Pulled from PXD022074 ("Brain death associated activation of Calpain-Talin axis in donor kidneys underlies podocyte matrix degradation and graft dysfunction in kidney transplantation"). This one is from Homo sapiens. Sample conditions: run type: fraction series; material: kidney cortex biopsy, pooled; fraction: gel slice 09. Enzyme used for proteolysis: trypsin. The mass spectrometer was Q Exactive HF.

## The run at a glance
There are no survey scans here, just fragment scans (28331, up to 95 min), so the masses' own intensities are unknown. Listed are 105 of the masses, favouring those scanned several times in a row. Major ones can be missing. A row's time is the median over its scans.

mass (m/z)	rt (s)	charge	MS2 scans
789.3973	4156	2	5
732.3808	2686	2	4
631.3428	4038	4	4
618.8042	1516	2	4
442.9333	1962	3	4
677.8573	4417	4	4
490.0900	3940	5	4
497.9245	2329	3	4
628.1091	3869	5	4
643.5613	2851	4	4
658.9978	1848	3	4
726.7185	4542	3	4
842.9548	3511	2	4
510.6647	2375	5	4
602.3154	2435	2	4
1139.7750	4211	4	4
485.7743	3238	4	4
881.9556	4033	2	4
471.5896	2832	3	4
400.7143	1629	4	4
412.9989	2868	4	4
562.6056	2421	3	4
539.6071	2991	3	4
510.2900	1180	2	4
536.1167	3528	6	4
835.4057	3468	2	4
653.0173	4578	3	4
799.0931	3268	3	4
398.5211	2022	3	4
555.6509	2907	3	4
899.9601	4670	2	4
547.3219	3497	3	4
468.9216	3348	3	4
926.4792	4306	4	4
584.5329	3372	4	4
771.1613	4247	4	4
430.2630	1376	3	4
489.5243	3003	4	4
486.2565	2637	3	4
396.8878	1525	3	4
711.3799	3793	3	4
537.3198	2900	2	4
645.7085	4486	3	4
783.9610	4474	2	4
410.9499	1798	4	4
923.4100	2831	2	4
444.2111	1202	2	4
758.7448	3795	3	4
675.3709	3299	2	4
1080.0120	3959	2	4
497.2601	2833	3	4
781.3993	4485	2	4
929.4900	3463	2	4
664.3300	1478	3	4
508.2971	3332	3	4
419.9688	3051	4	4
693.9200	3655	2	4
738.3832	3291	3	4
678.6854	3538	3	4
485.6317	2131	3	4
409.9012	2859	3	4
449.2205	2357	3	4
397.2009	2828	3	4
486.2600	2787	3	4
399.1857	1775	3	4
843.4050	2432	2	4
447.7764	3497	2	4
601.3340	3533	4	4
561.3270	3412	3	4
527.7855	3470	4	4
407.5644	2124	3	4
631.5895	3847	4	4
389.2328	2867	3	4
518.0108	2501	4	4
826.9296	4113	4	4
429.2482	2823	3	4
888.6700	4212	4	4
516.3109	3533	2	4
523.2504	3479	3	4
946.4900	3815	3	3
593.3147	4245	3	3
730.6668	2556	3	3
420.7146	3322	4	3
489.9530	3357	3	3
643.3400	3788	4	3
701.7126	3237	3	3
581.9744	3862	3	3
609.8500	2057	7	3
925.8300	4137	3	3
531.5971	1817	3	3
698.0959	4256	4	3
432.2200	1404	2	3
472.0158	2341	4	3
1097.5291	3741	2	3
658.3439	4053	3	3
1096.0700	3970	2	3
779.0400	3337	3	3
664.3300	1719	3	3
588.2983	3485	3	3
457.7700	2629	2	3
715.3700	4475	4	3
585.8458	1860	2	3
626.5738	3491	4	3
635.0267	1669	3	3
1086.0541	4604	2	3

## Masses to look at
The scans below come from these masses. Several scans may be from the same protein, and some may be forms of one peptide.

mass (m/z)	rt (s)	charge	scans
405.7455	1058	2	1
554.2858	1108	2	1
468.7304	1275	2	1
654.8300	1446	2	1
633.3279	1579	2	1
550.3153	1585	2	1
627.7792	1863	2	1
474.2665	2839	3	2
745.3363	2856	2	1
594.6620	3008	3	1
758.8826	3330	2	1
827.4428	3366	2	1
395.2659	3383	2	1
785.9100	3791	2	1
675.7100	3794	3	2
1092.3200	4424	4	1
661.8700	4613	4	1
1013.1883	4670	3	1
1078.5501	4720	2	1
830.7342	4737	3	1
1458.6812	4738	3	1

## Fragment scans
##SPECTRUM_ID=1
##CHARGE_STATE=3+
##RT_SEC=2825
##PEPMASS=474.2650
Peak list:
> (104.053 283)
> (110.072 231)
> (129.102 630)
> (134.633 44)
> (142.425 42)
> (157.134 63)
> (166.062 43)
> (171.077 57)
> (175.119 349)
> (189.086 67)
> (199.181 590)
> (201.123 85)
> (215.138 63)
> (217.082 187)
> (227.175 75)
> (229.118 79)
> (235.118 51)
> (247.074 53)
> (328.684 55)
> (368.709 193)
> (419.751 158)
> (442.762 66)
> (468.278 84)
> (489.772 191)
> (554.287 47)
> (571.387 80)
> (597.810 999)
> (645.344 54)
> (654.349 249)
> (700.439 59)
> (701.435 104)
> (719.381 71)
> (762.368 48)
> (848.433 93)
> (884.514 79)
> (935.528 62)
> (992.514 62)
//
Best match: LISEIEYRLER (0.99)
From: Palladin (PALLD, Q8WX93)
Assigned peaks:
175.119  y1
368.709  y5++
489.772  y7++
554.287  y8++
597.810  y9++
654.349  y10++
227.175  b2
848.433  b7
719.381  y5-NH3
645.344  y10-H2O++
199.181  a2
189.086  internal SE-CO
201.123  internal IS
217.082  internal SE

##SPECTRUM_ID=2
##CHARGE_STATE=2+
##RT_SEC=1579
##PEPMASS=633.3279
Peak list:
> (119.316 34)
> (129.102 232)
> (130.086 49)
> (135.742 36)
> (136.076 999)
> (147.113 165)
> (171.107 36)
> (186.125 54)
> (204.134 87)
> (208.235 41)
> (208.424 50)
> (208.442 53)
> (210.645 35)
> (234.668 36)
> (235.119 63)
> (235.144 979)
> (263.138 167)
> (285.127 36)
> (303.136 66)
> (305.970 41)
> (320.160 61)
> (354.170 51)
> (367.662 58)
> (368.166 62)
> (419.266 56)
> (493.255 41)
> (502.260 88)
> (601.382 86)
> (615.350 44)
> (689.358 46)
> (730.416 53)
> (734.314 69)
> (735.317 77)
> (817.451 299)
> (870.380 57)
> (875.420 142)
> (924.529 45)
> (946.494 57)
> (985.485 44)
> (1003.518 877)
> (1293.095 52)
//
Best match: YVGESEANIRK (0.99)
From: Vesicle-fusing ATPase (NSF, P46459)
Assigned peaks:
147.113  y1
601.382  y5
730.416  y6
817.451  y7
946.494  y8
1003.518  y9
502.260  y9++
263.138  b2
320.160  b3
129.102  y1-H2O
130.086  y1-NH3
493.255  y9-H2O++
235.144  a2
136.076  imm(Y)

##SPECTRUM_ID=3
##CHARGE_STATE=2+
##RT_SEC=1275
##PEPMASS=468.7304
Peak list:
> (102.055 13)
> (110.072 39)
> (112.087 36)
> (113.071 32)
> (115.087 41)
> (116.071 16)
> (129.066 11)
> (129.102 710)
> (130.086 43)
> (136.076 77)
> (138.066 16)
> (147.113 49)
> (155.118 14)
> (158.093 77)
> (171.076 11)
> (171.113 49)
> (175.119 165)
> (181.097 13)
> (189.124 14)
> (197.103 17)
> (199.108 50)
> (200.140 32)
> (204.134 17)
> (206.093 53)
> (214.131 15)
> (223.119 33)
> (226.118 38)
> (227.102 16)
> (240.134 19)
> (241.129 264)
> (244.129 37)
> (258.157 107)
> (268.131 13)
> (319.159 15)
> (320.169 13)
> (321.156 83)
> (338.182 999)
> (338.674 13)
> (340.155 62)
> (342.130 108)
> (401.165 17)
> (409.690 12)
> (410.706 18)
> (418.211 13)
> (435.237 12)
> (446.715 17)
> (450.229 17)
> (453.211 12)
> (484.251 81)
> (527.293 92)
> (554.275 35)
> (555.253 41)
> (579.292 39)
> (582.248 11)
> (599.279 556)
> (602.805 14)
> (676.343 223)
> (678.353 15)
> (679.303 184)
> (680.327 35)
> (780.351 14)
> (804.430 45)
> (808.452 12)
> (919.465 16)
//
Best match: TRPEDYR (0.99)
From: Conserved oligomeric Golgi complex subunit 7 (COG7, P83436)
Assigned peaks:
175.119  y1
338.182  y2
453.211  y3
582.248  y4
679.303  y5
340.155  y5++
418.211  y6++
258.157  b2
484.251  b4
599.279  b5
158.093  y1-NH3
320.169  y2-H2O
321.156  y2-NH3
409.690  y6-NH3++
241.129  b2-NH3
199.108  internal PE-CO
227.102  internal PE
342.130  internal PED
102.055  imm(E)
112.087  imm(R-NH3)
136.076  imm(Y)

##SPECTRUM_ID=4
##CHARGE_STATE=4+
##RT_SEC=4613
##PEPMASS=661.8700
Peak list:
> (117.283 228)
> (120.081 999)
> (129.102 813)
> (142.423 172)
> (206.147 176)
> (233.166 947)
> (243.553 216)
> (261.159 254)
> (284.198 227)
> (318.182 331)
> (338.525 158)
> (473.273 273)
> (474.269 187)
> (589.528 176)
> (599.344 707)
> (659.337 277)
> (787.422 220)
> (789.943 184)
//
Best match: LFGLLVKDIEAMDPSILKGEPATGK via the M+2 peak (0.90)
From: Vesicle-fusing ATPase (NSF, P46459)
Assigned peaks:
473.273  y5
659.337  y7
787.422  y8
599.344  y12++
261.159  b2
318.182  b3
129.102  y1-H2O
233.166  a2
284.198  internal GLL
120.081  imm(F)

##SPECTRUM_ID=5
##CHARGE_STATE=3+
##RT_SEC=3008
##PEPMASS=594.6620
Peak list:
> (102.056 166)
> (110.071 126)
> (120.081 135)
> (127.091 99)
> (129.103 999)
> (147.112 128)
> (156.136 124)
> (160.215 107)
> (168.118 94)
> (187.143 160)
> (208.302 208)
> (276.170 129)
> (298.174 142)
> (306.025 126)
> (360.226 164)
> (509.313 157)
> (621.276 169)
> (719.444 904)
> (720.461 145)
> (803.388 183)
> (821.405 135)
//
Best match: KETFDVTLEPLSFKK (0.90)
From: Coagulation factor XIII A chain (F13A1, P00488)
Assigned peaks:
147.112  y1
509.313  y4
719.444  y6
360.226  y6++
621.276  b5
821.405  b7
129.103  y1-H2O
803.388  b7-H2O
276.170  internal FK
298.174  internal PLS
102.056  imm(E)
120.081  imm(F)

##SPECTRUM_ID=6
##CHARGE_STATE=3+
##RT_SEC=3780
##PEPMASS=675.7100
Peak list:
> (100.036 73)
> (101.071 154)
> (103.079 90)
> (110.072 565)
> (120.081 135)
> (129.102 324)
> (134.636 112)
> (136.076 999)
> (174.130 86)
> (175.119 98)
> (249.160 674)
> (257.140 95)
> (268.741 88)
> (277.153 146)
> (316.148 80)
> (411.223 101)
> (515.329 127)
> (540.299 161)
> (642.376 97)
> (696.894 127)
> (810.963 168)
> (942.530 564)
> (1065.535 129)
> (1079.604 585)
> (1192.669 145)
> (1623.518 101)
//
Best match: LYQDLSLLHANELLLNR (0.99)
From: Amino acid transporter heavy chain SLC3A1 (SLC3A1, Q07837)
Assigned peaks:
175.119  y1
515.329  y4
942.530  y8
1079.604  y9
540.299  y9++
1192.669  y10
696.894  y12++
810.963  y14++
277.153  b2
249.160  a2
316.148  internal DLS
101.071  imm(Q)
110.072  imm(H)
136.076  imm(Y)

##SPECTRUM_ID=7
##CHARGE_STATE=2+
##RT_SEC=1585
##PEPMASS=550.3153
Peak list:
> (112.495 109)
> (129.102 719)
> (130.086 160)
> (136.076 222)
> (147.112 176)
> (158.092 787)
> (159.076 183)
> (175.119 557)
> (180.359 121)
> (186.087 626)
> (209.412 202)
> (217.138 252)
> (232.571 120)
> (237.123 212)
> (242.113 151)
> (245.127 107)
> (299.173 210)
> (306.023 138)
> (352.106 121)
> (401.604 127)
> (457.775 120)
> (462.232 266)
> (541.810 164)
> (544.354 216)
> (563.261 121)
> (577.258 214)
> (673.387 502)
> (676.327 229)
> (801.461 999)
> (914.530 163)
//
Best match: NAIQEIQRK (0.99)
From: Cullin-3 (CUL3, Q13618)
Assigned peaks:
147.112  y1
544.354  y4
673.387  y5
801.461  y6
914.530  y7
457.775  y7++
186.087  b2
299.173  b3
129.102  y1-H2O
130.086  y1-NH3
158.092  a2
541.810  parent-NH3++

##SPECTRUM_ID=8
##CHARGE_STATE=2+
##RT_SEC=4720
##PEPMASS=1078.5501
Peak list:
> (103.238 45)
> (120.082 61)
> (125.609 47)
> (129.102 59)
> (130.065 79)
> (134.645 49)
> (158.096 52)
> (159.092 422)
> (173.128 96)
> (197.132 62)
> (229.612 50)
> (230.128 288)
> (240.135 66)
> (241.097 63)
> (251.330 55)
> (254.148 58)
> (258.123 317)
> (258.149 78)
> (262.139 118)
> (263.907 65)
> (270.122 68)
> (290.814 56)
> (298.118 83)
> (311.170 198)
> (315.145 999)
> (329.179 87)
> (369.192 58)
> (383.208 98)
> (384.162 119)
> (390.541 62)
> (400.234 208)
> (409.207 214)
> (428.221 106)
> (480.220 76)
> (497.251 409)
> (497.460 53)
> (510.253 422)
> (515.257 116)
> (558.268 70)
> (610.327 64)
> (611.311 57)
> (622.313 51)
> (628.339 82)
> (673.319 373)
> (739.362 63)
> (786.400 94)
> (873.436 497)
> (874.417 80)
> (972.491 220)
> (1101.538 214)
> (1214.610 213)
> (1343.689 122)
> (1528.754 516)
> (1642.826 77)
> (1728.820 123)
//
Best match: WAGLSIGQEIEVSLYTFDK (0.99)
From: Vesicle-fusing ATPase (NSF, P46459)
Assigned peaks:
262.139  y2
409.207  y3
510.253  y4
673.319  y5
786.400  y6
873.436  y7
972.491  y8
1101.538  y9
1214.610  y10
1343.689  y11
1528.754  y13
258.123  b2
315.145  b3
428.221  b4
515.257  b5
628.339  b6
129.102  y1-H2O
497.251  b5-H2O
610.327  b6-H2O
230.128  a2
400.234  a4
329.179  internal AGLS
120.082  imm(F)
159.092  imm(W)

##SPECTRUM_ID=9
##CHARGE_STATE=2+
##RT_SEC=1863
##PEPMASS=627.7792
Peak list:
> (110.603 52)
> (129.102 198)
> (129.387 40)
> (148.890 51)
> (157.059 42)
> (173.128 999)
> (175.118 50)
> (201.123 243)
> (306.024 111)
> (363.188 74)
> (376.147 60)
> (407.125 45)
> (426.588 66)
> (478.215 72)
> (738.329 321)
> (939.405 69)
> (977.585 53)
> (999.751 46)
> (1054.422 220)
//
Best match: SIDSNPYDTDK (0.99)
From: Vesicle-fusing ATPase (NSF, P46459)
Assigned peaks:
363.188  y3
478.215  y4
738.329  y6
939.405  y8
1054.422  y9
201.123  b2
129.102  y1-H2O
173.128  a2
376.147  internal PYD

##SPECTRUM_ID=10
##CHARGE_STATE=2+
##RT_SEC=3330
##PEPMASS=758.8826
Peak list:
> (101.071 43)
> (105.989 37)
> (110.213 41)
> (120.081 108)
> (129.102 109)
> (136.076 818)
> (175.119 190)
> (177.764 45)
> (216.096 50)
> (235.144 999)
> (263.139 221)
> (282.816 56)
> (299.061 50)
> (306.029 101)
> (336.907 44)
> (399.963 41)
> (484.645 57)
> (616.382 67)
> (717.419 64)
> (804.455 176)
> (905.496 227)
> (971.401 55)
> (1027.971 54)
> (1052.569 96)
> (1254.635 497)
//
Best match: YVSDFTSTLQSIR (0.99)
From: Conserved oligomeric Golgi complex subunit 7 (COG7, P83436)
Assigned peaks:
175.119  y1
616.382  y5
717.419  y6
804.455  y7
905.496  y8
1052.569  y9
1254.635  y11
263.139  b2
235.144  a2
216.096  internal QS
101.071  imm(Q)
120.081  imm(F)
136.076  imm(Y)

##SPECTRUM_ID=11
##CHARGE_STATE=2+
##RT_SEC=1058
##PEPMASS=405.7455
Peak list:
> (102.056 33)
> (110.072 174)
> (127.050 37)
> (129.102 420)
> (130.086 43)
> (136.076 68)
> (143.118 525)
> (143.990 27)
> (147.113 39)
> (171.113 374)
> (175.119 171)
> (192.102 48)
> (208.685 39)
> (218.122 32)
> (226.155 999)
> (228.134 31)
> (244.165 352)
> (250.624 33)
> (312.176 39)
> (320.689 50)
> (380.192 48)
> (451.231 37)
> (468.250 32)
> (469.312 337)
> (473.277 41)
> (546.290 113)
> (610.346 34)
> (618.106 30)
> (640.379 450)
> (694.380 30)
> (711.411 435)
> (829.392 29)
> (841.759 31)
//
Best match: VAGNPKPK (0.99)
From: Palladin (PALLD, Q8WX93)
Assigned peaks:
147.113  y1
244.165  y2
469.312  y4
640.379  y6
320.689  y6++
711.411  y7
171.113  b2
228.134  b3
129.102  y1-H2O
130.086  y1-NH3
226.155  y2-H2O
312.176  y6-NH3++
694.380  y7-NH3
143.118  a2

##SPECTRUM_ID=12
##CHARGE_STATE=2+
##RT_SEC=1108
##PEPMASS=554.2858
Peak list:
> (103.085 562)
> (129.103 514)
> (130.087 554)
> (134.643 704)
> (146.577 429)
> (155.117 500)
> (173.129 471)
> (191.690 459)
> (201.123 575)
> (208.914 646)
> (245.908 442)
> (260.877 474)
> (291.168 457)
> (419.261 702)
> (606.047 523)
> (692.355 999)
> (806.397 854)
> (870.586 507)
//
Best match: LSTNSADKGSK (0.99)
From: Amino acid transporter heavy chain SLC3A1 (SLC3A1, Q07837)
Assigned peaks:
291.168  y3
419.261  y4
692.355  y7
806.397  y8
201.123  b2
129.103  y1-H2O
130.087  y1-NH3
173.129  a2

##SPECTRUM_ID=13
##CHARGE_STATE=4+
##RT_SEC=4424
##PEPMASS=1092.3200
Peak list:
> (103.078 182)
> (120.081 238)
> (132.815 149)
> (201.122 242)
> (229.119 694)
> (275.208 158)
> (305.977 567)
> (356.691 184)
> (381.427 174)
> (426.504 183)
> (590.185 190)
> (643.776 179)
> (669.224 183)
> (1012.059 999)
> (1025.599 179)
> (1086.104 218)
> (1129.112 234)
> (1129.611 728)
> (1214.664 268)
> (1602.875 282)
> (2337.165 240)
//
Best match: unidentified

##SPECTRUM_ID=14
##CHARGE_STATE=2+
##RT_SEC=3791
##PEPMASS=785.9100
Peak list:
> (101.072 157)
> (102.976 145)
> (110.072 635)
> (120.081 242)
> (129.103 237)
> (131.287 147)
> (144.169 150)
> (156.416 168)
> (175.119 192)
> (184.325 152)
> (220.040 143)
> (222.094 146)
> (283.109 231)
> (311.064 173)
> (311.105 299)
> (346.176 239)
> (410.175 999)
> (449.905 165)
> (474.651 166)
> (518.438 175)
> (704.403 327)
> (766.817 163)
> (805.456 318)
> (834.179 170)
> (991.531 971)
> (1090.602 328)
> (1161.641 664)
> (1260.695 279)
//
Best match: M[Oxidation]YVAVWTPYGVLR (0.99)
From: Coagulation factor XIII A chain (F13A1, P00488)
Assigned peaks:
175.119  y1
704.403  y6
805.456  y7
991.531  y8
1090.602  y9
1161.641  y10
1260.695  y11
311.105  b2
410.175  b3
346.176  b3-CH4SO
283.109  a2

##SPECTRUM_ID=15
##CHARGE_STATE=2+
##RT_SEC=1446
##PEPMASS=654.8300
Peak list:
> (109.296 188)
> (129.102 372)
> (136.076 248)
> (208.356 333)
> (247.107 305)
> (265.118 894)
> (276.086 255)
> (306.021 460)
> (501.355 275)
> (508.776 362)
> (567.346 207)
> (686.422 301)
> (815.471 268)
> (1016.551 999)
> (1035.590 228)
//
Best match: EYSNENAVVKR (0.90)
From: Receptor-interacting serine/threonine-protein kinase 1 (RIPK1, Q13546)
Assigned peaks:
501.355  y4
686.422  y6
815.471  y7
1016.551  y9
508.776  y9++
265.118  a2
136.076  imm(Y)

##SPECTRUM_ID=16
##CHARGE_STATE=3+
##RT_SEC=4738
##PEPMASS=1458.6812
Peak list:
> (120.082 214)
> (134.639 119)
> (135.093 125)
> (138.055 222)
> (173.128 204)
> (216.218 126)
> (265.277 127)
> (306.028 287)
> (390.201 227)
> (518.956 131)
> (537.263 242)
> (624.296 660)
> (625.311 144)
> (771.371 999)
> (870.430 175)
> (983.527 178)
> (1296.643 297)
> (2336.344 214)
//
Best match: SIDSNPYDTDKM[Oxidation]AAEFIQQFNNQAFSVGQQLVFSFNEK (0.60); else other (0.40)
From: Vesicle-fusing ATPase (NSF, P46459), if the peptide is right
Assigned peaks:
390.201  y3
537.263  y4
624.296  y5
771.371  y6
870.430  y7
983.527  y8
1296.643  y11
173.128  a2
120.082  imm(F)

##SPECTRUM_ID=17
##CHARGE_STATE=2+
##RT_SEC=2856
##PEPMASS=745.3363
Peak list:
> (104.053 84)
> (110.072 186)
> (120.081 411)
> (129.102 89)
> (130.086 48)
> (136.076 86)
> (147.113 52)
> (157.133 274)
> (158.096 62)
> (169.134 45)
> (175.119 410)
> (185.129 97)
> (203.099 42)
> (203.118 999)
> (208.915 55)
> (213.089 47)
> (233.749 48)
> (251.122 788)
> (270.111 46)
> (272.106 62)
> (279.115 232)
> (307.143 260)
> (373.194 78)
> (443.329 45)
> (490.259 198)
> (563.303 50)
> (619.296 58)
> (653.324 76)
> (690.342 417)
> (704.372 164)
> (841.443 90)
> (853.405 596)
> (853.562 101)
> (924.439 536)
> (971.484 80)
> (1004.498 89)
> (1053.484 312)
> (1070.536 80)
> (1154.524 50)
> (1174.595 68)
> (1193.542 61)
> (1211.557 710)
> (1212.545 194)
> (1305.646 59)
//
Best match: FMGTEAYAESIDR (0.99)
From: Amino acid transporter heavy chain SLC3A1 (SLC3A1, Q07837)
Assigned peaks:
175.119  y1
490.259  y4
619.296  y5
690.342  y6
853.405  y7
924.439  y8
1053.484  y9
1154.524  y10
1211.557  y11
279.115  b2
158.096  y1-NH3
1193.542  y11-H2O
251.122  a2
104.053  imm(M)
120.081  imm(F)
136.076  imm(Y)
Probably mixed in: ALMGLYHGQVLC[Carbamidomethyl]K/2 at m/z 745.39, with y1 147.113, b2 185.129, y2 307.143, y6 704.372, y8 1004.498, b10 1070.536, y10 1174.595, y11 1305.646

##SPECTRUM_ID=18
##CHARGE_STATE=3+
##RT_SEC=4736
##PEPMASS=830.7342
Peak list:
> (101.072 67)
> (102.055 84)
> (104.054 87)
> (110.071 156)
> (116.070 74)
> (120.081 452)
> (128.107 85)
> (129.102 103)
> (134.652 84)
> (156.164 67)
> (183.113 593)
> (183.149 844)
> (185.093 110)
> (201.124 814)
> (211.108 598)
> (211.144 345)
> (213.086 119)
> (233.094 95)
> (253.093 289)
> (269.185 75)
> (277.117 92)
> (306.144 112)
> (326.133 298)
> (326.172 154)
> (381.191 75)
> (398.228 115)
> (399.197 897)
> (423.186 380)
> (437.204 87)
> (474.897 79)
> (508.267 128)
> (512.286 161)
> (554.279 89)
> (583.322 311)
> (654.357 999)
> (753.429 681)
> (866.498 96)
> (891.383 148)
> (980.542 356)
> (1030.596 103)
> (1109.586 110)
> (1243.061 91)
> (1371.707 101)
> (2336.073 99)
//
Best match: EVDPIFGTMEDFENLVAAIHDK (0.90)
From: Amino acid transporter heavy chain SLC3A1 (SLC3A1, Q07837)
Assigned peaks:
399.197  y3
512.286  y4
583.322  y5
654.357  y6
753.429  y7
866.498  y8
980.542  y9
1109.586  y10
1371.707  y12
554.279  b5
129.102  y1-H2O
381.191  y3-H2O
211.108  b2-H2O
326.133  b3-H2O
423.186  b4-H2O
102.055  a1
201.124  a2
183.149  internal PI-CO
185.093  internal DP-CO
211.144  internal PI
213.086  internal DP
233.094  internal TM
253.093  internal HD
277.117  internal FE
306.144  internal FGT
326.172  internal DPI
104.054  imm(M)
110.071  imm(H)
120.081  imm(F)

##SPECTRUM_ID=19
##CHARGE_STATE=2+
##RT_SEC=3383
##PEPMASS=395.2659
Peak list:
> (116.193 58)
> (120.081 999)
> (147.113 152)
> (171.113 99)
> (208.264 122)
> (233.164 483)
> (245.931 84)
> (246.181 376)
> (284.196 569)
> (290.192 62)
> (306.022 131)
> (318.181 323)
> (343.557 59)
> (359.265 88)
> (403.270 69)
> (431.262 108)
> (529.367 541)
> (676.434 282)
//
Best match: LFGLLVK (0.99)
From: Vesicle-fusing ATPase (NSF, P46459) (or a close relative)
Assigned peaks:
147.113  y1
246.181  y2
359.265  y3
529.367  y5
676.434  y6
318.181  b3
431.262  b4
233.164  a2
403.270  a4
171.113  internal GL
284.196  internal GLL
120.081  imm(F)

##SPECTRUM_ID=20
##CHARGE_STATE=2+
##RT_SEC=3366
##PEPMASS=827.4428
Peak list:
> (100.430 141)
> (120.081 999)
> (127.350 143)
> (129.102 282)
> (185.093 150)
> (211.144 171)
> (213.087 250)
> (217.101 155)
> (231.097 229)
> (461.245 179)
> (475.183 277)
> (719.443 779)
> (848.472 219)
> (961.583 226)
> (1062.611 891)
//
Best match: ETFDVTLEPLSFKK (0.90)
From: Coagulation factor XIII A chain (F13A1, P00488)
Assigned peaks:
719.443  y6
848.472  y7
961.583  y8
1062.611  y9
231.097  b2
129.102  y1-H2O
213.087  b2-H2O
475.183  b4-H2O
211.144  internal PL
120.081  imm(F)

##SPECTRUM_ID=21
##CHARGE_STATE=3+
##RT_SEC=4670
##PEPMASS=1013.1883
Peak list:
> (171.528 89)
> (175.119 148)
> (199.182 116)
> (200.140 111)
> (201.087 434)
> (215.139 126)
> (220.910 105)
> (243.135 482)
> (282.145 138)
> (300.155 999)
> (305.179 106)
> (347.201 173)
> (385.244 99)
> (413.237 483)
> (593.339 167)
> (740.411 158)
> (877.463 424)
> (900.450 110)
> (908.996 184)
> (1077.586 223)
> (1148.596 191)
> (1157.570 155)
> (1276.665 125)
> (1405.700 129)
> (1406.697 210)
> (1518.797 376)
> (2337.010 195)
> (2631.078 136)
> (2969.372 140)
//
Best match: EAVLIQAGEYM[Oxidation]GQLLEQASLHFFVTAR (0.99)
From: Coagulation factor XIII A chain (F13A1, P00488)
Assigned peaks:
175.119  y1
347.201  y3
593.339  y5
740.411  y6
877.463  y7
1077.586  y9
1276.665  y11
1405.700  y12
1518.797  y13
908.996  y16++
201.087  b2
300.155  b3
413.237  b4
282.145  b3-H2O
385.244  a4
215.139  internal LE-CO
243.135  internal LE
1406.697  y12 isotope

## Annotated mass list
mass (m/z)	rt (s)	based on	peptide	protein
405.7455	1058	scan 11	VAGNPKPK	PALLD
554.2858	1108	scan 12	LSTNSADKGSK	SLC3A1
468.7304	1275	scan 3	TRPEDYR	COG7
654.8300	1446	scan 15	EYSNENAVVKR	RIPK1
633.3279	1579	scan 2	YVGESEANIRK	NSF
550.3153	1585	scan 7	NAIQEIQRK	CUL3
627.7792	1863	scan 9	SIDSNPYDTDK	NSF
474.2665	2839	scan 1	LISEIEYRLER	PALLD
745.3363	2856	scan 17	FMGTEAYAESIDR	SLC3A1
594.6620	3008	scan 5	KETFDVTLEPLSFKK	F13A1
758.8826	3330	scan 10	YVSDFTSTLQSIR	COG7
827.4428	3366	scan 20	ETFDVTLEPLSFKK	F13A1
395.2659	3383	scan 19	LFGLLVK	NSF (or a close relative)
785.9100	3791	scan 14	M[Oxidation]YVAVWTPYGVLR	F13A1
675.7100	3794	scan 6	LYQDLSLLHANELLLNR	SLC3A1
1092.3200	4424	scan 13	unknown	-
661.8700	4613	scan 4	LFGLLVKDIEAMDPSILKGEPATGK via the M+2 peak	NSF
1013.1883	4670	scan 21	EAVLIQAGEYM[Oxidation]GQLLEQASLHFFVTAR	F13A1
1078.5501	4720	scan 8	WAGLSIGQEIEVSLYTFDK	NSF
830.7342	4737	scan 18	EVDPIFGTMEDFENLVAAIHDK	SLC3A1
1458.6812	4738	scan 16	SIDSNPYDTDKM[Oxidation]AAEFIQQFNNQAFSVGQQLVFSFNEK (uncertain)	NSF, if the peptide is right

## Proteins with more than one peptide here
- Scans 1 and 11: 2 peptides of Palladin (PALLD, Q8WX93). These scans cover residues 968-978 and 1024-1031 of its 1383 residues.
- Scans 2, 4, 8, 9 and 19: 5 peptides of Vesicle-fusing ATPase (NSF, P46459). These scans cover residues 69-87, 106-116, 144-168 and 294-304 of its 744 residues. 1 of the peptides could also come from a close relative. Scan 16 may belong here too.
- Scans 3 and 10: 2 peptides of Conserved oligomeric Golgi complex subunit 7 (COG7, P83436). These scans cover residues 432-444 and 742-748 of its 770 residues.
- Scans 5, 14, 20 and 21: 4 peptides of Coagulation factor XIII A chain (F13A1, P00488). These scans cover residues 160-172 and 571-612 of its 732 residues.
- Scans 6, 12, 17 and 18: 4 peptides of Amino acid transporter heavy chain SLC3A1 (SLC3A1, Q07837). These scans cover residues 182-203, 380-392, 551-567 and 622-632 of its 685 residues.